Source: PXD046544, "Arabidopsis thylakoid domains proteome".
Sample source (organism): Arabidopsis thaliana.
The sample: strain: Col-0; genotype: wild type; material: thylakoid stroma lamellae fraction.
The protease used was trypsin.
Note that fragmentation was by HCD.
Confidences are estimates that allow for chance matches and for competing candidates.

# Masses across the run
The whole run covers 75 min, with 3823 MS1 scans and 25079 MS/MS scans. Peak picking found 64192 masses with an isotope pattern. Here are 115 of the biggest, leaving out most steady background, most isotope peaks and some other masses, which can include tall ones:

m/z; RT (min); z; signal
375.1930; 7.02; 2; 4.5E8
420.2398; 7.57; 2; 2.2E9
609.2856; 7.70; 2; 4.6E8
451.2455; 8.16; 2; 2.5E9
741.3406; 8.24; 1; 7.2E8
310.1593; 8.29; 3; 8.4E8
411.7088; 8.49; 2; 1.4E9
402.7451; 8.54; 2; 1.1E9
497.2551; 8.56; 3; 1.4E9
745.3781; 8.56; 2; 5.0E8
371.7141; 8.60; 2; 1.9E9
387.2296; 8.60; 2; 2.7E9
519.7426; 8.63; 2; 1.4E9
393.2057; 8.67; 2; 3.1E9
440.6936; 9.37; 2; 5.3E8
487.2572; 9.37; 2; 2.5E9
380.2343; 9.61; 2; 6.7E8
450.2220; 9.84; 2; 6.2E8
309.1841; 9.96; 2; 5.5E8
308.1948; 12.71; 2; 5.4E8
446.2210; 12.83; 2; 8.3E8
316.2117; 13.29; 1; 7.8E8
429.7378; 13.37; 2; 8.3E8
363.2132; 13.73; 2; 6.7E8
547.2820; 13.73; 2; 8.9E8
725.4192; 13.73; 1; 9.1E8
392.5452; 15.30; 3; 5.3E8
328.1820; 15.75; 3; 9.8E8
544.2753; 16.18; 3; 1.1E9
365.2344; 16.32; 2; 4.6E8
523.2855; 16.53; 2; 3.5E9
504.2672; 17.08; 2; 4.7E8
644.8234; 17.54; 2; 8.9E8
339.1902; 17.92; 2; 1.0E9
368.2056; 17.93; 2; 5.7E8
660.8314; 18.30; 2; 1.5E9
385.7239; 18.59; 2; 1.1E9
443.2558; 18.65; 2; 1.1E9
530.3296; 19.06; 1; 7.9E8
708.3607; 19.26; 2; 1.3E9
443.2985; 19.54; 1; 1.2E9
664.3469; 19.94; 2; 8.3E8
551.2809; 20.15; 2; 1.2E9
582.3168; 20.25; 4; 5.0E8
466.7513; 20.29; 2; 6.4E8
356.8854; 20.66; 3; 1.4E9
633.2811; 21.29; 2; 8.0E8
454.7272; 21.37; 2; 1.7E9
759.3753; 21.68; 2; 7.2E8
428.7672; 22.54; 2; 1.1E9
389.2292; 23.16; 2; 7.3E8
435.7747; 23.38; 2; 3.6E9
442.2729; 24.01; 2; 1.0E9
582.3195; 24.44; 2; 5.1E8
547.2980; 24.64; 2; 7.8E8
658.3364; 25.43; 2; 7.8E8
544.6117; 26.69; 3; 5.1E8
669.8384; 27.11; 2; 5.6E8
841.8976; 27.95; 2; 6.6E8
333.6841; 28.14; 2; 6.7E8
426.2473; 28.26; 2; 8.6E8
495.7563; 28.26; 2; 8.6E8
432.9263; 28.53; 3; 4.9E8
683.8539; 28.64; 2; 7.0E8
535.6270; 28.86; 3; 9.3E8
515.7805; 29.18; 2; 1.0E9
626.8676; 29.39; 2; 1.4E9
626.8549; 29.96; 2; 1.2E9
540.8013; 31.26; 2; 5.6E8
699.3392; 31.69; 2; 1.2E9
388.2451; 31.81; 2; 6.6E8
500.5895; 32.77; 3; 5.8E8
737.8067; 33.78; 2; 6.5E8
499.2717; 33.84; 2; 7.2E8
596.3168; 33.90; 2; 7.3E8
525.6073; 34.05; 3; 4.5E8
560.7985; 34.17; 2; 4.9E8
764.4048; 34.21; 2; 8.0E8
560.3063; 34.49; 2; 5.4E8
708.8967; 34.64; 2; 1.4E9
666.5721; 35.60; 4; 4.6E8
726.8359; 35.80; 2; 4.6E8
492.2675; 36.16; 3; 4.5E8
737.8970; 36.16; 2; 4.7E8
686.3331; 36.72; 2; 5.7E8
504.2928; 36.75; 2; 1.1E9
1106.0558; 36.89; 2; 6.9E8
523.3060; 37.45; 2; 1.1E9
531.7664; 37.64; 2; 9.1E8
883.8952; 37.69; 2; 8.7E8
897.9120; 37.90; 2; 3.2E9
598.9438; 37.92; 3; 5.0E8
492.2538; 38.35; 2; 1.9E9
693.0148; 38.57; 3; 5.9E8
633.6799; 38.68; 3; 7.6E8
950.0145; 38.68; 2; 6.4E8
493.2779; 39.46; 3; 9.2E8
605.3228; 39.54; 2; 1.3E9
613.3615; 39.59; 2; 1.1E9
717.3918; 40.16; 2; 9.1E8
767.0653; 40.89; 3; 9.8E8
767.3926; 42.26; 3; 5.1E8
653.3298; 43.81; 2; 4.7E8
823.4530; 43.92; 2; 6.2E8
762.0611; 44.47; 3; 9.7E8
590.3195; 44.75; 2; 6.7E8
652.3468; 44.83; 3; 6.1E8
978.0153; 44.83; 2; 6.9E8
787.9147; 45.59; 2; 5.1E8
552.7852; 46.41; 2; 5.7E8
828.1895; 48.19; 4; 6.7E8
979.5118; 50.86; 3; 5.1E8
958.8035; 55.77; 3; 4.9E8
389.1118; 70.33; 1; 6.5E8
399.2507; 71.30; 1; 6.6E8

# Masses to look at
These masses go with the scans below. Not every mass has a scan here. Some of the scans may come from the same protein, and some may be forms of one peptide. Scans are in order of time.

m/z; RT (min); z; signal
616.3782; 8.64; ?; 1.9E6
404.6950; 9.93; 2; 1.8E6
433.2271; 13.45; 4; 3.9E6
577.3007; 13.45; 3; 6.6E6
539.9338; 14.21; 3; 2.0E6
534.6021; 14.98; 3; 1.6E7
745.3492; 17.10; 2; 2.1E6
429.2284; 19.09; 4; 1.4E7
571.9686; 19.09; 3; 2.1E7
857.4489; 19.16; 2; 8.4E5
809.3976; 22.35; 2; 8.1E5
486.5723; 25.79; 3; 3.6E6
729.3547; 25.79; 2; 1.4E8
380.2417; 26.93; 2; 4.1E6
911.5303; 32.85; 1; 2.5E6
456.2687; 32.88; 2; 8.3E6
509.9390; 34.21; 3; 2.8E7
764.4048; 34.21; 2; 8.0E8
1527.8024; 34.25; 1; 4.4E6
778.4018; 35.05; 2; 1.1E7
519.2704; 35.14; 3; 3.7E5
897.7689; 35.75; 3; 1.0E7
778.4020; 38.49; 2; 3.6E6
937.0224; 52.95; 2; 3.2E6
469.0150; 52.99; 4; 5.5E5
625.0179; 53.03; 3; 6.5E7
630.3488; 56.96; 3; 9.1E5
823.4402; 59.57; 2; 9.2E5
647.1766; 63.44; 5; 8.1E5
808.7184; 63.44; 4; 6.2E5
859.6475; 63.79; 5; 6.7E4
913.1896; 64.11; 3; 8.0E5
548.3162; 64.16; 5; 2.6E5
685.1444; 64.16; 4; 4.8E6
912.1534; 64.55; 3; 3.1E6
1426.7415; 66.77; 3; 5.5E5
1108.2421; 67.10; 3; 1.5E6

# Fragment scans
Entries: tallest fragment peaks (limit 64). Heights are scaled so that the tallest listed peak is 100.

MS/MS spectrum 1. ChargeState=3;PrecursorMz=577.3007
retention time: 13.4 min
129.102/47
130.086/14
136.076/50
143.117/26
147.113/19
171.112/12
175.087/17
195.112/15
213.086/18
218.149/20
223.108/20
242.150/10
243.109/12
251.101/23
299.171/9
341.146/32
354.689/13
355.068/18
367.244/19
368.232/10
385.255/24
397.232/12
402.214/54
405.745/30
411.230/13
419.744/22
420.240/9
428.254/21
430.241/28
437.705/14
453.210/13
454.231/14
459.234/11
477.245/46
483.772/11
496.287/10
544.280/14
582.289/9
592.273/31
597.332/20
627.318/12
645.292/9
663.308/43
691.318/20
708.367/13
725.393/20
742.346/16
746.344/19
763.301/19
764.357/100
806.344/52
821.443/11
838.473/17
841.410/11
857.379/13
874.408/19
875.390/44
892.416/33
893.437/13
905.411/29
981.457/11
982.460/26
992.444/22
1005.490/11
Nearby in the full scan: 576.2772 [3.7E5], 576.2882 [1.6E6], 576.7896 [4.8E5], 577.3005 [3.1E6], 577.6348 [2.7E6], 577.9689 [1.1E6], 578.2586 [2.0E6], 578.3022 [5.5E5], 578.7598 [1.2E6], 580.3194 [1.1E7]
Proposed sequence: KKQPDQLQTADGW(ox)AK 0.75
Fragment annotation: 147.113: y1 +K, 218.149: y2 +A, 477.245: y4 +GW(ox), 592.273: y5 +D, 663.308: y6 +A, 764.357: y7 +T, 892.416: y8 +Q, 1005.490: y9 +L, 129.102: b2(2+) +KK, 385.255: b3 +Q, 597.332: b5 +PD, 299.171: b5(2+), 725.393: b6 +Q, 838.473: b7 +L, 419.744: b7(2+), 483.772: b8(2+) +Q, 130.086: y1-NH3, 402.214: y3-H2O, 459.234: y4-H2O, 645.292: y6-H2O, 746.344: y7-H2O, 874.408: y8-H2O, 875.390: y8-NH3, 437.705: y8-H2O(2+), 367.244: b3-H2O, 368.232: b3-NH3, 708.367: b6-NH3, 354.689: b6-NH3(2+), 821.443: b7-NH3, 411.230: b7-NH3(2+), 213.086: internal-PD, 242.150: internal-QL, 341.146: internal-QPD, 454.231: internal-PDQL, 582.289: internal-PDQLQ

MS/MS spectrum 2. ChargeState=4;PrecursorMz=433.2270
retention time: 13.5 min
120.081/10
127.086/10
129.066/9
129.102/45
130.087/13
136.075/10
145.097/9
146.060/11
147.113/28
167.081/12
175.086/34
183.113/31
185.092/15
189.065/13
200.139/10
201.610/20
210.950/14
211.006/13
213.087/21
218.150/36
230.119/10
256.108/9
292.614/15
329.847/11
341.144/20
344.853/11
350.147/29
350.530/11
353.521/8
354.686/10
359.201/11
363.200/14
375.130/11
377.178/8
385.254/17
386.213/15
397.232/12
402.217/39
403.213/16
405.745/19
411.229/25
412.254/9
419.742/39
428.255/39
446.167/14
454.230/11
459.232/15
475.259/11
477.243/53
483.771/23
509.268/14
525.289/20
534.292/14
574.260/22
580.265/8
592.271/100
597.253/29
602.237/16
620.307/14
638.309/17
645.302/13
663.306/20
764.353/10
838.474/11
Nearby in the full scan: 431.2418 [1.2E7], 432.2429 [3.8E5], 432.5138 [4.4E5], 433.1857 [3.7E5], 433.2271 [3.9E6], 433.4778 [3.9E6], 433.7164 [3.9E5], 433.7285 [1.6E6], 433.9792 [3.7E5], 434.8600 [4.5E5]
Proposed sequence: KKQPDQLQTADGW(ox)AK 0.75
Fragment annotation: 147.113: y1 +K, 218.150: y2 +A, 477.243: y4 +GW(ox), 592.271: y5 +D, 663.306: y6 +A, 764.353: y7 +T, 129.102: b2(2+) +KK, 385.254: b3 +Q, 363.200: b6(2+) +PDQ, 838.474: b7 +L, 419.742: b7(2+), 483.771: b8(2+) +Q, 534.292: b9(2+) +T, 130.087: y1-NH3, 200.139: y2-H2O, 459.232: y4-H2O, 574.260: y5-H2O, 645.302: y6-H2O, 354.686: b6-NH3(2+), 411.229: b7-NH3(2+), 475.259: b8-NH3(2+), 525.289: b9-H2O(2+), 185.092: internal-PD-CO, 213.087: internal-PD, 341.144: internal-QPD, 375.130: internal-DGW(ox), 446.167: internal-ADGW(ox), 454.230: internal-PDQL

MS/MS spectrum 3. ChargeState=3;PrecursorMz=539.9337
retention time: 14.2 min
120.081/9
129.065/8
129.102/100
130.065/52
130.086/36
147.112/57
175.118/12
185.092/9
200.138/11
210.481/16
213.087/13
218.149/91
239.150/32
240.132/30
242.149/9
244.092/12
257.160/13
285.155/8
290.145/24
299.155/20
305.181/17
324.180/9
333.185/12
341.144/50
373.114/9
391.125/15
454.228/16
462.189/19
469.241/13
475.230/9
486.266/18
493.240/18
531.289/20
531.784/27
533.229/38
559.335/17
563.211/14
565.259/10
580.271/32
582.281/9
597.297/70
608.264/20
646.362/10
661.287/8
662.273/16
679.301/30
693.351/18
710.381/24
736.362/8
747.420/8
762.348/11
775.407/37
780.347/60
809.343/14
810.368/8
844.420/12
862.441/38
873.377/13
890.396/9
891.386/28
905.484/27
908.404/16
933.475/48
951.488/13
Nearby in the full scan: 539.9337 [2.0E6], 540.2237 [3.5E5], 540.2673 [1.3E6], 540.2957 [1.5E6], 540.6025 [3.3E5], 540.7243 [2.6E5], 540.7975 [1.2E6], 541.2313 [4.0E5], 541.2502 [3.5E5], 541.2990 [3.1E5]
Proposed sequence: KQPDQLQTADGW(diox)AK 0.90
Fragment annotation: 147.112: y1 +K, 218.149: y2 +A, 493.240: y4 +GW(diox), 608.264: y5 +D, 679.301: y6 +A, 780.347: y7 +T, 908.404: y8 +Q, 257.160: b2 +KQ, 469.241: b4 +PD, 597.297: b5 +Q, 299.155: b5(2+), 710.381: b6 +L, 129.102: y1-H2O, 130.086: y1-NH3, 200.138: y2-H2O, 475.230: y4-H2O, 661.287: y6-H2O, 662.273: y6-NH3, 890.396: y8-H2O, 891.386: y8-NH3, 239.150: b2-H2O, 240.132: b2-NH3, 120.081: b2-H2O(2+), 580.271: b5-NH3, 290.145: b5-H2O(2+), 693.351: b6-NH3, 185.092: internal-PD-CO, 213.087: internal-PD, 242.149: internal-QL, 244.092: internal-DQ, 341.144: internal-QPD, 391.125: internal-DGW(diox), 454.228: internal-PDQL

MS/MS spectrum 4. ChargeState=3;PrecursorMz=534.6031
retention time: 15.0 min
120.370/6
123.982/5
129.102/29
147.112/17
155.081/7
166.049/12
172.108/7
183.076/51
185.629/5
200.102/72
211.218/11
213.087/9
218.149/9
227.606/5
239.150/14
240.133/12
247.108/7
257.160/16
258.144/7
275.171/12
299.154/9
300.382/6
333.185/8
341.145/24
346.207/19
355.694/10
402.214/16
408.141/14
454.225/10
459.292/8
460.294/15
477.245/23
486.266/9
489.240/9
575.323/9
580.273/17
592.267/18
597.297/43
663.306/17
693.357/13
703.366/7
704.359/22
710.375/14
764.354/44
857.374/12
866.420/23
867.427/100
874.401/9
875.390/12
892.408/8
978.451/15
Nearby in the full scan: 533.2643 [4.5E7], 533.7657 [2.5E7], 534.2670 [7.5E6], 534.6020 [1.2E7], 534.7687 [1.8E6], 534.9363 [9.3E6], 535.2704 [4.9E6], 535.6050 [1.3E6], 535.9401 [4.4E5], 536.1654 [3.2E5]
Relative to scan 3, this peptide measures about 15.99 Da lighter. Shared peaks include that scan's b2, b5, b5(2+), b6, y1 and y2. Shifted by that mass: that scan's y4 to 477.245, y5 to 592.267, y6 to 663.306, y7 to 764.354, y8 to 892.408.
Proposed sequence: KQPDQLQTADGW(ox)AK 0.75
Fragment annotation: 147.112: y1 +K, 218.149: y2 +A, 477.245: y4 +GW(ox), 592.267: y5 +D, 663.306: y6 +A, 764.354: y7 +T, 892.408: y8 +Q, 257.160: b2 +KQ, 597.297: b5 +PDQ, 299.154: b5(2+), 710.375: b6 +L, 355.694: b6(2+), 129.102: y1-H2O, 402.214: y3-H2O, 874.401: y8-H2O, 875.390: y8-NH3, 239.150: b2-H2O, 240.133: b2-NH3, 580.273: b5-NH3, 693.357: b6-NH3, 341.145: internal-QPD, 454.225: internal-PDQL

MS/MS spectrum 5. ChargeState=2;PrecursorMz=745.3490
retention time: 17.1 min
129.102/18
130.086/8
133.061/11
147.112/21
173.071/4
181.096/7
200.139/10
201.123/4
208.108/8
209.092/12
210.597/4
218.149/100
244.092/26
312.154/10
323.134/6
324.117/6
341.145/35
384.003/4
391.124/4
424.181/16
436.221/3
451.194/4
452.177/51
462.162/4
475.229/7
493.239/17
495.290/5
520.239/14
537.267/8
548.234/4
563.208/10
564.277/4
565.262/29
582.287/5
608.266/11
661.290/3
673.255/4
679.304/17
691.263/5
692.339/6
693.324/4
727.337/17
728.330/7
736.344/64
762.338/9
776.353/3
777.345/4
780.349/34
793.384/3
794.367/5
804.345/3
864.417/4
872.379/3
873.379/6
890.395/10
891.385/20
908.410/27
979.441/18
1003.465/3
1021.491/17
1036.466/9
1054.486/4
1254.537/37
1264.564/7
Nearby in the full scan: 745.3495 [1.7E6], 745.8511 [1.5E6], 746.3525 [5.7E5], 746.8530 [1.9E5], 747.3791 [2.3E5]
Against scan 3, the neutral mass is about 128.10 Da lighter. Recurring here: scan 3's y1, y2, y4, y5, y6, y7 and y8. Shifted by that mass: that scan's b4 to 341.145 (b3 here), b6 to 582.287 (b5 here).
Proposed sequence: QPDQLQTADGW(diox)AK 0.90
Fragment annotation: 147.112: y1 +K, 218.149: y2 +A, 436.221: y3 +W(diox), 493.239: y4 +G, 608.266: y5 +D, 679.304: y6 +A, 780.349: y7 +T, 908.410: y8 +Q, 1021.491: y9 +L, 341.145: b3 +QPD, 582.287: b5 +QL, 1054.486: b10, 129.102: y1-H2O, 130.086: y1-NH3, 200.139: y2-H2O, 201.123: y2-NH3, 475.229: y4-H2O, 661.290: y6-H2O, 762.338: y7-H2O, 890.395: y8-H2O, 891.385: y8-NH3, 208.108: b2-H2O, 209.092: b2-NH3, 323.134: b3-H2O, 324.117: b3-NH3, 451.194: b4-H2O, 452.177: b4-NH3, 564.277: b5-H2O, 565.262: b5-NH3, 692.339: b6-H2O, 693.324: b6-NH3, 793.384: b7-H2O, 794.367: b7-NH3, 864.417: b8-H2O, 979.441: b9-H2O, 1036.466: b10-H2O, 1254.537: b11-H2O, 736.344: precursor-H2O(2+), 244.092: internal-DQ, 391.124: internal-DGW(diox), 462.162: internal-ADGW(diox)

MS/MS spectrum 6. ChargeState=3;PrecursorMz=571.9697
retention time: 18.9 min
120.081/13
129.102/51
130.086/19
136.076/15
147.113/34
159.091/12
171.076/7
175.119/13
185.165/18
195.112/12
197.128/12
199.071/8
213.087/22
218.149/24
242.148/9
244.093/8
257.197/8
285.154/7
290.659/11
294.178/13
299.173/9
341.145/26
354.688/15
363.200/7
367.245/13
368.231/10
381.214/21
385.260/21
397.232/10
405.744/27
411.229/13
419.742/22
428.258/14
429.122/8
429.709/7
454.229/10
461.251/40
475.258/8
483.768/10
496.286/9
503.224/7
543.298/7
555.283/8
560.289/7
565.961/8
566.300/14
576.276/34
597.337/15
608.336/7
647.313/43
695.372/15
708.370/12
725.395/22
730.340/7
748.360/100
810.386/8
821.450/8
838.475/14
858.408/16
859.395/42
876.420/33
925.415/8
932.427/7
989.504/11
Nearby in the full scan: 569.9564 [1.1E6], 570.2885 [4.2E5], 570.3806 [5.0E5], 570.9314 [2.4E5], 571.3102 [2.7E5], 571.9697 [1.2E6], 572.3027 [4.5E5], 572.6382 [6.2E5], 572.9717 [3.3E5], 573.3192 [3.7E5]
Proposed sequence: KKQPDQLQTADGWAK 0.99
Fragment annotation: 147.113: y1 +K, 218.149: y2 +A, 461.251: y4 +GW, 576.276: y5 +D, 647.313: y6 +A, 748.360: y7 +T, 876.420: y8 +Q, 989.504: y9 +L, 257.197: b2 +KK, 129.102: b2(2+), 385.260: b3 +Q, 597.337: b5 +PD, 299.173: b5(2+), 725.395: b6 +Q, 363.200: b6(2+), 838.475: b7 +L, 419.742: b7(2+), 483.768: b8(2+) +Q, 130.086: y1-NH3, 858.408: y8-H2O, 859.395: y8-NH3, 429.709: y8-H2O(2+), 367.245: b3-H2O, 368.231: b3-NH3, 290.659: b5-NH3(2+), 708.370: b6-NH3, 354.688: b6-NH3(2+), 821.450: b7-NH3, 411.229: b7-NH3(2+), 475.258: b8-NH3(2+), 565.961: precursor-H2O(3+), 566.300: precursor-NH3(3+), 213.087: internal-PD, 242.148: internal-QL, 244.093: internal-DQ, 341.145: internal-QPD, 454.229: internal-PDQL, 159.091: immonium W

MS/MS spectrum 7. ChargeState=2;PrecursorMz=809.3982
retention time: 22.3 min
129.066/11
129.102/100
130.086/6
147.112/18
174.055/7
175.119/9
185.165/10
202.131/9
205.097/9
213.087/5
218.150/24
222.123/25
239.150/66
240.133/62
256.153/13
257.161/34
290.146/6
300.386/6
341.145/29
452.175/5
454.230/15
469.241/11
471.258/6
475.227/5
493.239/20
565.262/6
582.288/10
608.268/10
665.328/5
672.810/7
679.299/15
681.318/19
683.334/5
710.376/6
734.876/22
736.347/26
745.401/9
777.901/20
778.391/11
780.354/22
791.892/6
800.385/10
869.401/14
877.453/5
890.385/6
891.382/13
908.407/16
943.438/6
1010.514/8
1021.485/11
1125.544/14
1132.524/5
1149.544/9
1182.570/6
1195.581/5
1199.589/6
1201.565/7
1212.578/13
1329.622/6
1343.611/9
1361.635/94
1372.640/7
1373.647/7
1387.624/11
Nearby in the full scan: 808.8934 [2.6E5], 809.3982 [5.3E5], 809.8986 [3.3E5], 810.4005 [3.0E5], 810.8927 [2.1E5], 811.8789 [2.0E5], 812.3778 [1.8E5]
The same neutral mass as scan 3, in a different charge state, but 8 min later. Recurring here: scan 3's b6, y1, y2, y4, y5, y6, y7 and y8.
Proposed sequence: KQPDQLQTADGW(diox)AK 0.90
Fragment annotation: 147.112: y1 +K, 218.150: y2 +A, 493.239: y4 +GW(diox), 608.268: y5 +D, 679.299: y6 +A, 780.354: y7 +T, 908.407: y8 +Q, 1021.485: y9 +L, 1149.544: y10 +Q, 1361.635: y12 +PD, 681.318: y12(2+), 257.161: b2 +KQ, 469.241: b4 +PD, 710.376: b6 +QL, 1010.514: b9 +QTA, 1125.544: b10 +D, 1182.570: b11 +G, 736.347: b13(2+) +W(diox)A, 129.102: y1-H2O, 130.086: y1-NH3, 475.227: y4-H2O, 890.385: y8-H2O, 891.382: y8-NH3, 1132.524: y10-NH3, 1343.611: y12-H2O, 672.810: y12-NH3(2+), 239.150: b2-H2O, 240.133: b2-NH3, 800.385: precursor-H2O(2+), 213.087: internal-PD, 341.145: internal-QPD, 454.230: internal-PDQL, 471.258: internal-QLQT, 582.288: internal-PDQLQ, 683.334: internal-PDQLQT

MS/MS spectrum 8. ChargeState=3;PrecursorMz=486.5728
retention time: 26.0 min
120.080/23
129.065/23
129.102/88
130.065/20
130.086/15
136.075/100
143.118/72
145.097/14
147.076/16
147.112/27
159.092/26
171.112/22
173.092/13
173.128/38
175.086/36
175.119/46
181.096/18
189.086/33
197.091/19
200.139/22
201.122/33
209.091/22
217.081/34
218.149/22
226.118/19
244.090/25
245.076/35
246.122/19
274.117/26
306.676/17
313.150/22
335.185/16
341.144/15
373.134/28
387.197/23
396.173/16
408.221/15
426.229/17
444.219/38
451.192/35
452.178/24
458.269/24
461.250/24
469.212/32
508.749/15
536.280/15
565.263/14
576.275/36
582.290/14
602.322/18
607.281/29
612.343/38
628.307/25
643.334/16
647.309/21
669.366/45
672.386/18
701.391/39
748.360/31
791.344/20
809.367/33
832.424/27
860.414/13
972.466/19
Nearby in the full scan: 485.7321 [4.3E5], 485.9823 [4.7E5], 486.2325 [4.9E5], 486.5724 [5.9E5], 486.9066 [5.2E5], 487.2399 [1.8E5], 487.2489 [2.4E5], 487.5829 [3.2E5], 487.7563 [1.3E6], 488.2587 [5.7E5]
Compared with scan 5, the neutral mass is about 31.99 Da lighter. Recurring here: scan 5's b3, b5, y1 and y2. Moved by the same mass: scan 5's y4 to 461.250, y5 to 576.275, y6 to 647.309, y7 to 748.360.
Proposed sequence: QPDQLQTADGWAK 0.99
Fragment annotation: 147.112: y1 +K, 218.149: y2 +A, 461.250: y4 +GW, 576.275: y5 +D, 647.309: y6 +A, 748.360: y7 +T, 226.118: b2 +QP, 341.144: b3 +D, 582.290: b5 +QL, 129.102: y1-H2O, 130.086: y1-NH3, 200.139: y2-H2O, 201.122: y2-NH3, 387.197: y3-NH3, 444.219: y4-NH3, 972.466: y9-NH3, 209.091: b2-NH3, 451.192: b4-H2O, 452.178: b4-NH3, 565.263: b5-NH3, 313.150: a3, 244.090: internal-ADG, 159.092: immonium W

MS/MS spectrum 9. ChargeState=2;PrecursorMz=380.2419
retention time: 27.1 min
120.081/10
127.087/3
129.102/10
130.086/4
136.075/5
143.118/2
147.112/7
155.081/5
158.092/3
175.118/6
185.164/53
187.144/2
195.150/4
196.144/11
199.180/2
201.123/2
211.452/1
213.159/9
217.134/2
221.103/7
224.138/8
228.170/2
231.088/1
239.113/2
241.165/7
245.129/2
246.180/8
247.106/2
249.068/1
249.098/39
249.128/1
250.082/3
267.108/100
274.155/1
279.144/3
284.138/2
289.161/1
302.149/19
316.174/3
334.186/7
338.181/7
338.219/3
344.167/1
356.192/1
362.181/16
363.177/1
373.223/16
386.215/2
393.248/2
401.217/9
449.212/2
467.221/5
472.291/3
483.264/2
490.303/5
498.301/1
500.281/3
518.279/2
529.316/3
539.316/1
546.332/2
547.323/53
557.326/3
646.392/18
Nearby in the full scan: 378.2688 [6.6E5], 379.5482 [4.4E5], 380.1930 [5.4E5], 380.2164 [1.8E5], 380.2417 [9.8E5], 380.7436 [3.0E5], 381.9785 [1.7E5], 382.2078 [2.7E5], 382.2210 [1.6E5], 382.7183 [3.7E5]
Proposed sequence: LVGPFVK 0.99
Fragment annotation: 147.112: y1 +K, 246.180: y2 +V, 393.248: y3 +F, 490.303: y4 +P, 547.323: y5 +G, 646.392: y6 +V, 213.159: b2 +LV, 129.102: y1-H2O, 130.086: y1-NH3, 228.170: y2-H2O, 472.291: y4-H2O, 195.150: b2-H2O, 185.164: a2, 302.149: internal-GPF, 401.217: internal-VGPF, 120.081: immonium F

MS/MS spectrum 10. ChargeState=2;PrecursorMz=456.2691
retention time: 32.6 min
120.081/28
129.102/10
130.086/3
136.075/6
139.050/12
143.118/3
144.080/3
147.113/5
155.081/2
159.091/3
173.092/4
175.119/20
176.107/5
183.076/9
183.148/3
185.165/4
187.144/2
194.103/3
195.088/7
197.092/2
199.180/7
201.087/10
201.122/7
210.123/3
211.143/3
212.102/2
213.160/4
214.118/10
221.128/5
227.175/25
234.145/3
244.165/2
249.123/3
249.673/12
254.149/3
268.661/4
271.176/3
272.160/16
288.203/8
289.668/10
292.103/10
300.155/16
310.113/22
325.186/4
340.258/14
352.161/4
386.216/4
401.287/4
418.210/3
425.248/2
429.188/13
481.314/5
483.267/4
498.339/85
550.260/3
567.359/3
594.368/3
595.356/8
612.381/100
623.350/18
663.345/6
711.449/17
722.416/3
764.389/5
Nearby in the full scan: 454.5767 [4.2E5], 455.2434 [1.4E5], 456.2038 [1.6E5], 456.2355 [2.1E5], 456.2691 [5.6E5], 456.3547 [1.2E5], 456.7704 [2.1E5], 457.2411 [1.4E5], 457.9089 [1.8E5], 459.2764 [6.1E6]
Proposed sequence: (fo)-TAVNPLLR 0.85
Fragment annotation: 175.119: y1 +R, 288.203: y2 +L, 401.287: y3 +L, 498.339: y4 +P, 249.673: y4(2+), 612.381: y5 +N, 711.449: y6 +V, 201.087: b2 +(fo)-TA, 300.155: b3 +V, 271.176: y2-NH3, 481.314: y4-NH3, 595.356: y5-NH3, 183.076: b2-H2O, 173.092: a2, 272.160: a3, 183.148: internal-PL-CO, 199.180: internal-LL-CO, 211.143: internal-PL, 212.102: internal-NP, 214.118: internal-VN, 227.175: internal-LL, 325.186: internal-NPL

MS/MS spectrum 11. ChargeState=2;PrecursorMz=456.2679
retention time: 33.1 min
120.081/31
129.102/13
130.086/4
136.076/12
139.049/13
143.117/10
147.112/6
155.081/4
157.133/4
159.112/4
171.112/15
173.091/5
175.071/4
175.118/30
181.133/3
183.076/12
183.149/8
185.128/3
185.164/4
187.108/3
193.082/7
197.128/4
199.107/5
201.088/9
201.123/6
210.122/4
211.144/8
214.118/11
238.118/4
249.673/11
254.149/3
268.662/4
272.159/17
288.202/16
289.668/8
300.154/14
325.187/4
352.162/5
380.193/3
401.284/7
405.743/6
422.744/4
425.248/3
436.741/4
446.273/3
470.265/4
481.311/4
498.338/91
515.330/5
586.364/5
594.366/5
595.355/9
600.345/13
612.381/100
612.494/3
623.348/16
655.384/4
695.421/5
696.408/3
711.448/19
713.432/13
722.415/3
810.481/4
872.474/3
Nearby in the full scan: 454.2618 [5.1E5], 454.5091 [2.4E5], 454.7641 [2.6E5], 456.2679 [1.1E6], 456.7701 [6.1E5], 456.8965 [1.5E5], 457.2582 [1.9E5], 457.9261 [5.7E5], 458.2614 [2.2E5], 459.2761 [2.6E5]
Same neutral mass and time as scan 10, whose b2, b3, y2, y3, y4, y4(2+), y5 and y6 recur. So it is probably the same peptide, though this scan can't settle it alone.
Proposed sequence: unidentified

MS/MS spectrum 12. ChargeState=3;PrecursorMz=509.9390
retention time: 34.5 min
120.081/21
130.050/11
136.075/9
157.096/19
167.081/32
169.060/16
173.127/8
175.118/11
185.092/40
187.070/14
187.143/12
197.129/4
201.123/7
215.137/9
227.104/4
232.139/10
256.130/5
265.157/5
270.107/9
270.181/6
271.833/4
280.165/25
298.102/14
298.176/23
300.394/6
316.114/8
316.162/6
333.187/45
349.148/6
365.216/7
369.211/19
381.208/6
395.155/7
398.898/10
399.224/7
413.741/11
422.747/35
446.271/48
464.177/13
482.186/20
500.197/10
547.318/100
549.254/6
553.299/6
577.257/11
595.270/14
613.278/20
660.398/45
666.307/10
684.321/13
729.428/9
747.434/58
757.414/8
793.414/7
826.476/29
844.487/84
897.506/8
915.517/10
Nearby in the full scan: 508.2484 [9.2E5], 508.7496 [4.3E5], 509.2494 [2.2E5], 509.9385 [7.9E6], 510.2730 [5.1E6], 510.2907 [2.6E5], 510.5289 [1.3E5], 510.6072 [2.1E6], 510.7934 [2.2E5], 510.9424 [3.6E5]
Proposed sequence: EGEPSIAPSLTLTGR 0.99
Fragment annotation: 175.118: y1 +R, 232.139: y2 +G, 333.187: y3 +T, 446.271: y4 +L, 547.318: y5 +T, 660.398: y6 +L, 747.434: y7 +S, 844.487: y8 +P, 422.747: y8(2+), 915.517: y9 +A, 187.070: b2 +EG, 316.114: b3 +E, 500.197: b5 +PS, 613.278: b6 +I, 684.321: b7 +A, 316.162: y3-NH3, 265.157: y5-H2O(2+), 729.428: y7-H2O, 365.216: y7-H2O(2+), 826.476: y8-H2O, 413.741: y8-H2O(2+), 897.506: y9-H2O, 169.060: b2-H2O, 298.102: b3-H2O, 395.155: b4-H2O, 482.186: b5-H2O, 595.270: b6-H2O, 666.307: b7-H2O, 157.096: internal-PS-CO, 167.081: internal-PS-H2O, 173.127: internal-SI-CO, 185.092: internal-PS, 187.143: internal-LT-CO, 197.129: internal-LT-H2O, 201.123: internal-SI, 215.137: internal-LT, 227.104: internal-EP, 256.130: internal-APS, 280.165: internal-PSI-H2O, 298.176: internal-PSI, 369.211: internal-PSIA, 399.224: internal-PSLT, 553.299: internal-PSIAPS

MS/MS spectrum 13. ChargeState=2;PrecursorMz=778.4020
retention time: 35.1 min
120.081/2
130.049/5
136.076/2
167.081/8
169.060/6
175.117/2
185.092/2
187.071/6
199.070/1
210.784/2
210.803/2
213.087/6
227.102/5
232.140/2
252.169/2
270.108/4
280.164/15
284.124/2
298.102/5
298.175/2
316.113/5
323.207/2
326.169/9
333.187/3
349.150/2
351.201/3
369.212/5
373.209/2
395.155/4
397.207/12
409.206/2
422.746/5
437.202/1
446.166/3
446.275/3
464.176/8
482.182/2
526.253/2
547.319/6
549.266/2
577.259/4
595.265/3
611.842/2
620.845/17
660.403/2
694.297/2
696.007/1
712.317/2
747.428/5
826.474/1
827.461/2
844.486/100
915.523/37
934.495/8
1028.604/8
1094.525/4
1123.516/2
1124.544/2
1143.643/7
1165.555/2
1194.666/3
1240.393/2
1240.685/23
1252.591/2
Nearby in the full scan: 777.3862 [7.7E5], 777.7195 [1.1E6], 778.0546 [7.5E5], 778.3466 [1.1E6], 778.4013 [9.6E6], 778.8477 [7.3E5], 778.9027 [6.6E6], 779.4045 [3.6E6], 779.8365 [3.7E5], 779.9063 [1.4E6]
Against scan 12, the neutral mass is about 27.99 Da heavier. The peaks in common include scan 12's y3, y4, y5, y6, y7, y8, y8(2+) and y9. Shifted by that mass: scan 12's b7 to 712.317.
Proposed sequence: EGEPS(fo)IAPSLTLTGR 0.90
Fragment annotation: 175.117: y1 +R, 232.140: y2 +G, 333.187: y3 +T, 446.275: y4 +L, 547.319: y5 +T, 660.403: y6 +L, 747.428: y7 +S, 844.486: y8 +P, 422.746: y8(2+), 915.523: y9 +A, 1028.604: y10 +I, 1143.643: y11 +S(fo), 1240.685: y12 +P, 620.845: y12(2+), 187.071: b2 +EG, 316.113: b3 +E, 712.317: b7, 826.474: y8-H2O, 827.461: y8-NH3, 611.842: y12-H2O(2+), 169.060: b2-H2O, 298.102: b3-H2O, 395.155: b4-H2O, 694.297: b7-H2O, 167.081: internal-PS-H2O, 185.092: internal-PS, 213.087: internal-PS(fo), 227.102: internal-EP, 280.164: internal-PSL-H2O, 284.124: internal-GEP, 298.175: internal-PSL, 326.169: internal-PS(fo)I, 369.212: internal-IAPS, 373.209: internal-TLTG, 397.207: internal-PS(fo)IA

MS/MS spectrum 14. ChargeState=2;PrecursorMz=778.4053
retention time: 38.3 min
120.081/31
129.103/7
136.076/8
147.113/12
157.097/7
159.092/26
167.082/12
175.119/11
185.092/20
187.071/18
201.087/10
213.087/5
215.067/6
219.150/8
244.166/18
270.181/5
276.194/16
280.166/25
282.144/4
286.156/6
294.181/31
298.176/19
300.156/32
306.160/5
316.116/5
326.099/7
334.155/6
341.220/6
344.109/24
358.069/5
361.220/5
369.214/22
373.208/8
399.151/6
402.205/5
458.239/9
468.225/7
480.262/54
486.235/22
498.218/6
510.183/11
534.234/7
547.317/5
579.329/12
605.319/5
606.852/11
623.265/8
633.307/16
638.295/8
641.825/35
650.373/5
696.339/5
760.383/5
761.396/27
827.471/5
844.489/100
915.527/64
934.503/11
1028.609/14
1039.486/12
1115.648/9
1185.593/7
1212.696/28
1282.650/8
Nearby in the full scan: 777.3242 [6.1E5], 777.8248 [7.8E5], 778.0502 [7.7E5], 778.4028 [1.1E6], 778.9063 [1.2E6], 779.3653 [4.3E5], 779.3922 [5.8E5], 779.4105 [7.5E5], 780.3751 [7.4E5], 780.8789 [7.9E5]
The same precursor as scan 13, but 3 min later. A modification may sit on another residue here, which would move the fragments between the two sites. The peaks in common include scan 13's y1, y5, y8, y9 and y10.
Proposed sequence: (fo)-EGEPSIAPSLTLTGR 0.75
Fragment annotation: 175.119: y1 +R, 547.317: y5, 844.489: y8 +PSL, 915.527: y9 +A, 1028.609: y10 +I, 1115.648: y11 +S, 1212.696: y12 +P, 606.852: y12(2+), 215.067: b2 +(fo)-EG, 344.109: b3 +E, 827.471: y8-NH3, 326.099: b3-H2O, 510.183: b5-H2O, 623.265: b6-H2O, 187.071: a2, 316.116: a3, 280.166: internal-PSI-H2O, 298.176: internal-PSI, 369.214: internal-PSIA, 373.208: internal-TLTG

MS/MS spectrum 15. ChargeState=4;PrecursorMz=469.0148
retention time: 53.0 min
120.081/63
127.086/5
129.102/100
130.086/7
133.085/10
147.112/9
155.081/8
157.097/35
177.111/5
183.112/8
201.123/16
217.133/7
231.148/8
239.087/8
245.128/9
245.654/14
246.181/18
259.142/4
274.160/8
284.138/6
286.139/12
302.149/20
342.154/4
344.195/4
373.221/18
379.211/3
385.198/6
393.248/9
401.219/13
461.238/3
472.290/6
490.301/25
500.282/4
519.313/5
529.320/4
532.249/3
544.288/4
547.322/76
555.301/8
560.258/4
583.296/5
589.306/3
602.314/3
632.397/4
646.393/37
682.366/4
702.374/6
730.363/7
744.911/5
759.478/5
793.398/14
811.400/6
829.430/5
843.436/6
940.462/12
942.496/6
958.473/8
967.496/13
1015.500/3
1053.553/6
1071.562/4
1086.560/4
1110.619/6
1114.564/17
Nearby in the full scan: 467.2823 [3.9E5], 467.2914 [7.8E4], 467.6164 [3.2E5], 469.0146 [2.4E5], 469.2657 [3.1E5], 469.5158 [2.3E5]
Compared with scan 9, this peptide measures about 1113.56 Da heavier. Recurring here: scan 9's y1, y2, y3, y4, y5 and y6.
Proposed sequence: GVEVGLAHGFFLVGPFVK 0.99
Fragment annotation: 147.112: y1 +K, 246.181: y2 +V, 393.248: y3 +F, 490.301: y4 +P, 245.654: y4(2+), 547.322: y5 +G, 646.393: y6 +V, 759.478: y7 +L, 157.097: b2 +GV, 286.139: b3 +E, 967.496: b10, 1114.564: b11 +F, 130.086: y1-NH3, 472.290: y4-H2O, 129.102: a2, 127.086: internal-GP-CO, 155.081: internal-GP, 217.133: internal-PF-CO, 245.128: internal-PF, 302.149: internal-GPF, 342.154: internal-HGF, 344.195: internal-PFV, 379.211: internal-GLAH, 401.219: internal-VGPF, 120.081: immonium F

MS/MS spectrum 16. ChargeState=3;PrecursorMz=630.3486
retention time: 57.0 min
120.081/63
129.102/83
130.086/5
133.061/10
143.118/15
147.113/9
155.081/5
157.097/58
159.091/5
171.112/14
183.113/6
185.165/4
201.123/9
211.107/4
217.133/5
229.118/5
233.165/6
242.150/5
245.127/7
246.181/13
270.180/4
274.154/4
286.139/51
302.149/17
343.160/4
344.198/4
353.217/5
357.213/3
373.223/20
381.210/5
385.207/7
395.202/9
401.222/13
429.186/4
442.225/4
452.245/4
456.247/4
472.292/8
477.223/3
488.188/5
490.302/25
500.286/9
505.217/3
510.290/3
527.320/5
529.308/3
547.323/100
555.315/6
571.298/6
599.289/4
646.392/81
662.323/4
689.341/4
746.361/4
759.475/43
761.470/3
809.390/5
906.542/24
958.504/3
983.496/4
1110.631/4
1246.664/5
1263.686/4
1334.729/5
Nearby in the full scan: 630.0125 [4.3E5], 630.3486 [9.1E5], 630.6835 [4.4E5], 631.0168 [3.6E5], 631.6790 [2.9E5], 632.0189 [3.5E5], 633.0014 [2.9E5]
Against scan 15, this peptide measures about 15.99 Da heavier. Recurring here: scan 15's b2, b3, y1, y2, y4, y5, y6 and y7. Shifted by that mass: scan 15's b10 to 983.496.
Proposed sequence: GVEVGLAH(ox)GFFLVGPFVK 0.90
Fragment annotation: 147.113: y1 +K, 246.181: y2 +V, 490.302: y4 +PF, 547.323: y5 +G, 646.392: y6 +V, 759.475: y7 +L, 906.542: y8 +F, 1110.631: y10 +GF, 1263.686: y11 +H(ox), 1334.729: y12 +A, 157.097: b2 +GV, 286.139: b3 +E, 385.207: b4 +V, 442.225: b5 +G, 555.315: b6 +L, 983.496: b10, 130.086: y1-NH3, 472.292: y4-H2O, 1246.664: y11-NH3, 129.102: a2, 357.213: a4, 527.320: a6, 143.118: internal-GL-CO, 155.081: internal-GP, 171.112: internal-GL, 201.123: internal-VE-CO, 211.107: internal-VE-H2O, 217.133: internal-PF-CO, 229.118: internal-VE, 242.150: internal-GLA, 245.127: internal-PF, 270.180: internal-VGL, 302.149: internal-GPF, 344.198: internal-PFV, 395.202: internal-GLAH(ox), 429.186: internal-AH(ox)GF, 505.217: internal-H(ox)GFF, 120.081: immonium F

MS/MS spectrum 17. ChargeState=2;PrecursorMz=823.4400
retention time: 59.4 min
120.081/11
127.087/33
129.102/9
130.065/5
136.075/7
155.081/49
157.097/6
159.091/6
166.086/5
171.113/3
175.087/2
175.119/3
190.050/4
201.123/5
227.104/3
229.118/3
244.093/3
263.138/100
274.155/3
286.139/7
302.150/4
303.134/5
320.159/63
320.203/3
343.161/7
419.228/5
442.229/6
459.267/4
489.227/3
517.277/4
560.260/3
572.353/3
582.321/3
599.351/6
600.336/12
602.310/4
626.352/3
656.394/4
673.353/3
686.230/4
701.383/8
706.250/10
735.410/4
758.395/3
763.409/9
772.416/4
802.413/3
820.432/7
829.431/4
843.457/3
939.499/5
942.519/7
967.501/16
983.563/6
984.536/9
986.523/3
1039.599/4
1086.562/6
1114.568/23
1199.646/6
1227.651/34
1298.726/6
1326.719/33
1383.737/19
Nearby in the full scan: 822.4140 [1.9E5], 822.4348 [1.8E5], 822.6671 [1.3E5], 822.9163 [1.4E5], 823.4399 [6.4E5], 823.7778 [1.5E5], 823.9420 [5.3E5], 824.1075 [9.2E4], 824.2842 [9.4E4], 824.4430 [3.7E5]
Compared with scan 15, the neutral mass is about 227.16 Da lighter. The peaks in common include that scan's b2, b3, b10 and b11. Shifted by that mass: that scan's y3 to 166.086 (y1 here), y4 to 263.138 (y2 here), y5 to 320.159 (y3 here), y6 to 419.228 (y4 here).
Proposed sequence: GVEVGLAHGFFLVGPF 0.99
Fragment annotation: 166.086: y1 +F, 263.138: y2 +P, 320.159: y3 +G, 419.228: y4 +V, 157.097: b2 +GV, 286.139: b3 +E, 442.229: b5 +VG, 626.352: b7 +LA, 763.409: b8 +H, 820.432: b9 +G, 967.501: b10 +F, 1114.568: b11 +F, 1227.651: b12 +L, 1326.719: b13 +V, 1383.737: b14 +G, 302.150: y3-H2O, 802.413: b9-H2O, 129.102: a2, 735.410: a8, 939.499: a10, 1298.726: a13, 127.087: internal-GP-CO, 155.081: internal-GP, 171.113: internal-GL, 201.123: internal-VE-CO, 229.118: internal-VE, 489.227: internal-HGFF, 120.081: immonium F

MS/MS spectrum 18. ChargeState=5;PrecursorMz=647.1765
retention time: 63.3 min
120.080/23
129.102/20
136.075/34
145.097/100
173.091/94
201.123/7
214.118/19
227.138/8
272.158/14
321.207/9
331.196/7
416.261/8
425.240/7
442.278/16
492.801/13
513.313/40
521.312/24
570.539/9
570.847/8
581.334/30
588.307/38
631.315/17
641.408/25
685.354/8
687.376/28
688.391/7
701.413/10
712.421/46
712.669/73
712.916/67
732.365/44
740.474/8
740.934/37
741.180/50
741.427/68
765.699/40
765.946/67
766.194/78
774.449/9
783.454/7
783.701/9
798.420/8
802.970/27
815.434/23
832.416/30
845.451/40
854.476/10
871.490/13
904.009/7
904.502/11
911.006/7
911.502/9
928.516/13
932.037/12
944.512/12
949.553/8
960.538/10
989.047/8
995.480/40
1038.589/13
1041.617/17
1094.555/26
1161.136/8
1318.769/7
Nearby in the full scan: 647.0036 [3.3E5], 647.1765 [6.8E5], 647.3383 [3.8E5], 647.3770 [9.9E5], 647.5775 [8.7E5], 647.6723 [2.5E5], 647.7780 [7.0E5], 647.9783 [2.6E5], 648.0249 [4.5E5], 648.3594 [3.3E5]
Proposed sequence: TAVNPLLRGVEVGLAHGFFLVGPFVKAGPLR 0.90
Fragment annotation: 442.278: y4, 513.313: y5 +A, 641.408: y6 +K, 321.207: y6(2+), 740.474: y7 +V, 492.801: y9(2+) +PF, 1041.617: y10 +G, 521.312: y10(2+), 570.847: y11(2+) +V, 774.449: y14(2+) +FFL, 802.970: y15(2+) +G, 871.490: y16(2+) +H, 581.334: y16(3+), 1318.769: y25(2+), 949.553: y27(3+) +PL, 173.091: b2 +TA, 272.158: b3 +V, 765.946: y14-NH3(2+), 701.413: b14-H2O(2+), 145.097: a2, 120.080: immonium F
Probably mixed in: KAQVEEFYVITWNSPK (3+, m/z 647.00): 331.196: y3, 631.315: y5, 732.365: y6, 832.416: b7, 845.451: y7, 944.512: y8, 995.480: b8, 1094.555: b9

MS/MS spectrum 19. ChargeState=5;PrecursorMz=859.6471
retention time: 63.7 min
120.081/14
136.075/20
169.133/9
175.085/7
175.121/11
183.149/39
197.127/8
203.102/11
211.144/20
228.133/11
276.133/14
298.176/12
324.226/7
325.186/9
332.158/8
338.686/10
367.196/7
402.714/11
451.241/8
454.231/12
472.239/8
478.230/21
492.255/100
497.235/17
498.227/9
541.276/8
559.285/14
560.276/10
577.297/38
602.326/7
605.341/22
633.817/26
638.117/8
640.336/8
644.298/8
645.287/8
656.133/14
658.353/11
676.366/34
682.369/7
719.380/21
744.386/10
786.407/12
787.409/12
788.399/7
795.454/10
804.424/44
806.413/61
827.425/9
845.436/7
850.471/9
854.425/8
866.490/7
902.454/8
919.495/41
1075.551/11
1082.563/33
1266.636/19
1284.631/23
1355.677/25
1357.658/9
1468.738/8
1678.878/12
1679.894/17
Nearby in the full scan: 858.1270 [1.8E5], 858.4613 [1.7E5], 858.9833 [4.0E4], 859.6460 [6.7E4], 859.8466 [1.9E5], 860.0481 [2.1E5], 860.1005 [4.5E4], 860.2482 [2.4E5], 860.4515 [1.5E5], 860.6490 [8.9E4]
Proposed sequence: TTFQVVQPINGDPFIGSLETPVTSSPLIAW(ox)YLSNLPGYR 0.40
Fragment annotation: 175.121: y1 +R, 492.255: y4 +PGY, 605.341: y5 +L, 719.380: y6 +N, 806.413: y7 +S, 919.495: y8 +L, 1082.563: y9 +Y, 1284.631: y10 +W(ox), 1355.677: y11 +A, 1468.738: y12 +I, 1678.878: y14 +PL, 1075.551: y19(2+), 203.102: b2 +TT, 478.230: b4 +FQ, 577.297: b5 +V, 676.366: b6 +V, 804.424: b7 +Q, 788.399: y7-H2O, 451.241: y8-H2O(2+), 1266.636: y10-H2O, 633.817: y10-H2O(2+), 332.158: b3-H2O, 559.285: b5-H2O, 560.276: b5-NH3, 658.353: b6-H2O, 786.407: b7-H2O, 787.409: b7-NH3, 169.133: internal-PV-CO, 183.149: internal-PI-CO, 197.127: internal-PV, 211.144: internal-PI, 228.133: internal-QV, 276.133: internal-FQ, 298.176: internal-TPV, 324.226: internal-PLI, 325.186: internal-VQP, 472.239: internal-PVTSS, 497.235: internal-PINGD, 120.081: immonium F, 136.075: immonium Y, 1679.894: y14+i

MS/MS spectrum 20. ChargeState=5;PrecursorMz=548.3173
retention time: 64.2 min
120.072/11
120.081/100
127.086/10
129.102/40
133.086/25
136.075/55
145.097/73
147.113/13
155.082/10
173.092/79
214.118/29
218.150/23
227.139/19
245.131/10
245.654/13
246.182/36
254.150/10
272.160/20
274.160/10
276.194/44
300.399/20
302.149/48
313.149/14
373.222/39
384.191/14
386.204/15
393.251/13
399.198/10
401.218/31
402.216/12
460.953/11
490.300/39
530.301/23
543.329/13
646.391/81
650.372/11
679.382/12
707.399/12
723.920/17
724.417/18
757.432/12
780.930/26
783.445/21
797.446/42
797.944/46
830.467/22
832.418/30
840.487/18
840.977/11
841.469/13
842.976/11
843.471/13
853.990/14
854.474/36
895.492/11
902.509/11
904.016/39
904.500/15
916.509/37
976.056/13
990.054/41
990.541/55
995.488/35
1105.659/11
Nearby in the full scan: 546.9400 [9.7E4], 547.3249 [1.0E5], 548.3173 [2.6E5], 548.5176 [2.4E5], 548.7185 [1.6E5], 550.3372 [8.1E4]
Relative to scan 18, the neutral mass is about 494.30 Da lighter. The peaks in common include that scan's b2 and b3. Moved by the same mass, divided by the ion's charge: that scan's y6 to 147.113 (y1 here), y7 to 246.182 (y2 here), y9(2+) to 245.654 (y4(2+) here), y10(2+) to 274.160 (y5(2+) here).
Proposed sequence: TAVNPLLRGVEVGLAHGFFLVGPFVK 0.90
Fragment annotation: 147.113: y1 +K, 246.182: y2 +V, 393.251: y3 +F, 490.300: y4 +P, 245.654: y4(2+), 274.160: y5(2+) +G, 646.391: y6 +V, 173.092: b2 +TA, 272.160: b3 +V, 386.204: b4 +N, 842.976: b17(2+), 916.509: b18(2+) +F, 990.054: b19(2+) +F, 129.102: y1-H2O, 530.301: y5-NH3, 155.082: b2-H2O, 254.150: b3-H2O, 145.097: a2, 302.149: internal-GPF, 401.218: internal-VGPF, 120.081: immonium F, 843.471: b17(2+)+i

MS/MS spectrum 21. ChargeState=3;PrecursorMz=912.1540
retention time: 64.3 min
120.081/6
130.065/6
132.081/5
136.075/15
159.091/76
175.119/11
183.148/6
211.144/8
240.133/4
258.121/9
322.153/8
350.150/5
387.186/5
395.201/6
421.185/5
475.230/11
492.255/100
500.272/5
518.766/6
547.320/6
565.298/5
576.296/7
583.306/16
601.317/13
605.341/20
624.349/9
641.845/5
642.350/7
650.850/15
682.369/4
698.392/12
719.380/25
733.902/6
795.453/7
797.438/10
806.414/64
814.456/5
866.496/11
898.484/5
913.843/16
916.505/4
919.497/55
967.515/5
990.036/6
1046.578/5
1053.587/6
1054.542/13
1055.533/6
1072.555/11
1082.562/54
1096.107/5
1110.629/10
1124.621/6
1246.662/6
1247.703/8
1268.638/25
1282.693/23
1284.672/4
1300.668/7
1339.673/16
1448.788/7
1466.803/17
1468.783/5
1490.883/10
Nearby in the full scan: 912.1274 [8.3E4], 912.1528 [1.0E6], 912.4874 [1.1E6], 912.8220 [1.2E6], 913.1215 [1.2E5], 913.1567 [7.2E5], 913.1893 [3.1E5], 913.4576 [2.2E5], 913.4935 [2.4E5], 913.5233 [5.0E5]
Proposed sequence: IGSLETPVTSSPLIAWYLSNLPGYR 0.99
Fragment annotation: 175.119: y1 +R, 395.201: y3 +GY, 492.255: y4 +P, 605.341: y5 +L, 719.380: y6 +N, 806.414: y7 +S, 919.497: y8 +L, 1082.562: y9 +Y, 1268.638: y10 +W, 1339.673: y11 +A, 500.272: b5, 601.317: b6 +T, 797.438: b8 +PV, 898.484: b9 +T, 1072.555: b11 +SS, 1282.693: b13 +PL, 1466.803: b15 +IA, 475.230: y4-NH3, 240.133: b3-H2O, 583.306: b6-H2O, 967.515: b10-H2O, 1054.542: b11-H2O, 1448.788: b15-H2O, 183.148: internal-PL-CO, 211.144: internal-PL, 258.121: internal-AW, 322.153: internal-WY-CO, 350.150: internal-WY, 387.186: internal-GSLE, 421.185: internal-AWY, 136.075: immonium Y, 159.091: immonium W

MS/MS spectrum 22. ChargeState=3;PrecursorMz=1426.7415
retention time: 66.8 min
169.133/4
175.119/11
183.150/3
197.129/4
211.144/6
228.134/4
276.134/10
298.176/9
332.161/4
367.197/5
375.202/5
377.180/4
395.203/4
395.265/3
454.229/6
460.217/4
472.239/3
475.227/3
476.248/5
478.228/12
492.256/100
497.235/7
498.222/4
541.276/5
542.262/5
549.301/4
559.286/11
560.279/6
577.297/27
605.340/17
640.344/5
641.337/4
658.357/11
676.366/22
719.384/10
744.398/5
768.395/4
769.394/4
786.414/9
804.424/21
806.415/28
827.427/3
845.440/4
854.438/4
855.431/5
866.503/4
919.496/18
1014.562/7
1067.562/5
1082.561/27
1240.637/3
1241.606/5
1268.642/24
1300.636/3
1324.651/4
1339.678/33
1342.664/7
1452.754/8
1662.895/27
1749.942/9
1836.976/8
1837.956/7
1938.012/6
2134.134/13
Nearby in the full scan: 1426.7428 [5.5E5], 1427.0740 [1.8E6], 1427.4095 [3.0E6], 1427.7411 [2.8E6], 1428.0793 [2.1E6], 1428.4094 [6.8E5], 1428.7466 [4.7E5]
Against scan 21, this peptide measures about 1543.76 Da heavier. Shared peaks include scan 21's y4, y5, y6, y7, y8, y9, y10 and y11.
Proposed sequence: TTFQVVQPINGDPFIGSLETPVTSSPLIAWYLSNLPGYR 0.99
Fragment annotation: 175.119: y1 +R, 395.203: y3 +GY, 492.256: y4 +P, 605.340: y5 +L, 719.384: y6 +N, 806.415: y7 +S, 919.496: y8 +L, 1082.561: y9 +Y, 1268.642: y10 +W, 1339.678: y11 +A, 1452.754: y12 +I, 1662.895: y14 +PL, 1749.942: y15 +S, 1836.976: y16 +S, 1938.012: y17 +T, 2134.134: y19 +PV, 1067.562: y19(2+), 478.228: b4, 577.297: b5 +V, 676.366: b6 +V, 804.424: b7 +Q, 1014.562: b9 +PI, 475.227: y4-NH3, 332.161: b3-H2O, 460.217: b4-H2O, 559.286: b5-H2O, 658.357: b6-H2O, 786.414: b7-H2O, 549.301: a5, 169.133: internal-PV-CO, 183.150: internal-PI-CO, 197.129: internal-PV, 211.144: internal-PI, 228.134: internal-QV, 276.134: internal-FQ, 298.176: internal-TPV, 375.202: internal-FQV, 377.180: internal-TFQ, 395.265: internal-PLIA, 472.239: internal-PVTSS, 476.248: internal-TFQV, 497.235: internal-PINGD

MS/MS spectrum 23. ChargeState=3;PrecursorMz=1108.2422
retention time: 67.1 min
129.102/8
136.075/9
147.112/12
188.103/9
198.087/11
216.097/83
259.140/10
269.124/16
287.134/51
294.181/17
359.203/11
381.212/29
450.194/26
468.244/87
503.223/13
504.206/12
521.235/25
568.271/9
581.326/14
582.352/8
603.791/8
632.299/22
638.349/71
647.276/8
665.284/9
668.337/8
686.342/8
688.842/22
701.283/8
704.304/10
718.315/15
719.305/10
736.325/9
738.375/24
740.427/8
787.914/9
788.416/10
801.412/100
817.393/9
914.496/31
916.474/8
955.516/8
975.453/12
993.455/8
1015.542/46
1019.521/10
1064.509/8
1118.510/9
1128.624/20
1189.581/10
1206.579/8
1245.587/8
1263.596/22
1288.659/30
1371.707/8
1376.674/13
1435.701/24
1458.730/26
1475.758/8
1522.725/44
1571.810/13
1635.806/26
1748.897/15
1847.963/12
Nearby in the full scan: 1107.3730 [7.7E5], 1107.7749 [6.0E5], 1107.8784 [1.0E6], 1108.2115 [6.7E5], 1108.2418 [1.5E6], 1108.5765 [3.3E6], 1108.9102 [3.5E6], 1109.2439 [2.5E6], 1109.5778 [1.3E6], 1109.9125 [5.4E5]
Proposed sequence: NTAYAGSAGSLAAAGLVVILSM(ox)C(cam)LTIYGISSFK 0.99
Fragment annotation: 147.112: y1 +K, 294.181: y2 +F, 381.212: y3 +S, 468.244: y4 +S, 581.326: y5 +I, 638.349: y6 +G, 801.412: y7 +Y, 914.496: y8 +I, 1015.542: y9 +T, 1128.624: y10 +L, 1288.659: y11 +C(cam), 1435.701: y12 +M(ox), 1522.725: y13 +S, 1635.806: y14 +L, 1748.897: y15 +I, 1847.963: y16 +V, 216.097: b2 +NT, 287.134: b3 +A, 450.194: b4 +Y, 521.235: b5 +A, 665.284: b7 +GS, 736.325: b8 +A, 993.455: b11 +GSL, 1206.579: b14 +AAA, 1263.596: b15 +G, 1376.674: b16 +L, 1475.758: b17 +V, 129.102: y1-H2O, 1571.810: y14-CH4SO, 198.087: b2-H2O, 269.124: b3-H2O, 503.223: b5-H2O, 504.206: b5-NH3, 647.276: b7-H2O, 718.315: b8-H2O, 719.305: b8-NH3, 975.453: b11-H2O, 1118.510: b13-NH3, 1245.587: b15-H2O, 1458.730: b17-NH3, 188.103: a2, 259.140: a3, 136.075: immonium Y

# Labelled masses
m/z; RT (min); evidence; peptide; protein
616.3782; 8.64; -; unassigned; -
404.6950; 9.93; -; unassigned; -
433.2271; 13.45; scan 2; KKQPDQLQTADGW(ox)AK (uncertain); PSAL, if the peptide is right
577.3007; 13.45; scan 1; KKQPDQLQTADGW(ox)AK (uncertain); PSAL, if the peptide is right
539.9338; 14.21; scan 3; KQPDQLQTADGW(diox)AK; PSAL
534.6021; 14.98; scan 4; KQPDQLQTADGW(ox)AK (uncertain); PSAL, if the peptide is right
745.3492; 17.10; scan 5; QPDQLQTADGW(diox)AK; PSAL
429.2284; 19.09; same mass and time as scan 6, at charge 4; KKQPDQLQTADGWAK; PSAL
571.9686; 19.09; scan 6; KKQPDQLQTADGWAK; PSAL
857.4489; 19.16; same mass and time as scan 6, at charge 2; KKQPDQLQTADGWAK; PSAL
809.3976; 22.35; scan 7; KQPDQLQTADGW(diox)AK; PSAL
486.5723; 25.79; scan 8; QPDQLQTADGWAK; PSAL
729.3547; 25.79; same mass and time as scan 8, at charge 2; QPDQLQTADGWAK; PSAL
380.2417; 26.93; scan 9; LVGPFVK; PSAL
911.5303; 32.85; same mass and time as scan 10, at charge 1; (fo)-TAVNPLLR; PSAL
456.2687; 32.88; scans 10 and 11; (fo)-TAVNPLLR; PSAL
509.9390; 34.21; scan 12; EGEPSIAPSLTLTGR; PSAL
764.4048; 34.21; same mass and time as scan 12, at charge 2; EGEPSIAPSLTLTGR; PSAL
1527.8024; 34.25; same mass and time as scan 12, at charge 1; EGEPSIAPSLTLTGR; PSAL
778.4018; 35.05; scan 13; EGEPS(fo)IAPSLTLTGR; PSAL
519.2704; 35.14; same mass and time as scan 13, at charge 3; EGEPS(fo)IAPSLTLTGR; PSAL
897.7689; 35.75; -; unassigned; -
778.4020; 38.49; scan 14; (fo)-EGEPSIAPSLTLTGR (uncertain); PSAL, if the peptide is right
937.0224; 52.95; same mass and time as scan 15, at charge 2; GVEVGLAHGFFLVGPFVK; PSAL
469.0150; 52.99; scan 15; GVEVGLAHGFFLVGPFVK; PSAL
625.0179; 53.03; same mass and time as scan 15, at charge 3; GVEVGLAHGFFLVGPFVK; PSAL
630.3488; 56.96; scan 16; GVEVGLAH(ox)GFFLVGPFVK; PSAL
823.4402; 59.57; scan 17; GVEVGLAHGFFLVGPF; PSAL
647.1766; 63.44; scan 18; TAVNPLLRGVEVGLAHGFFLVGPFVKAGPLR; PSAL
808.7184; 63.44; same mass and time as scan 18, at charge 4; TAVNPLLRGVEVGLAHGFFLVGPFVKAGPLR; PSAL
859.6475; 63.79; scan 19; TTFQVVQPINGDPFIGSLETPVTSSPLIAW(ox)YLSNLPGYR (only a guess); PSAL, if the peptide is right
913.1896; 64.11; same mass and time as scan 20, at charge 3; TAVNPLLRGVEVGLAHGFFLVGPFVK; PSAL
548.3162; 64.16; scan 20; TAVNPLLRGVEVGLAHGFFLVGPFVK; PSAL
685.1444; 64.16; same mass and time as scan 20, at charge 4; TAVNPLLRGVEVGLAHGFFLVGPFVK; PSAL
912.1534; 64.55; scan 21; IGSLETPVTSSPLIAWYLSNLPGYR; PSAL
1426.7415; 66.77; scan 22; TTFQVVQPINGDPFIGSLETPVTSSPLIAWYLSNLPGYR; PSAL
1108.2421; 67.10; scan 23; NTAYAGSAGSLAAAGLVVILSM(ox)C(cam)LTIYGISSFK; PSAL

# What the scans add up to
- Scans 3, 5, 6, 7, 8, 9, 10, 12, 13, 15, 16, 17, 18, 20, 21, 22 and 23: 13 peptides of Photosystem I reaction center subunit XI, chloroplastic (PSAL, Q9SUI4). These scans cover residues 57-189 of its 219 residues. Scans 1, 2, 4, 14 and 19 may belong here too.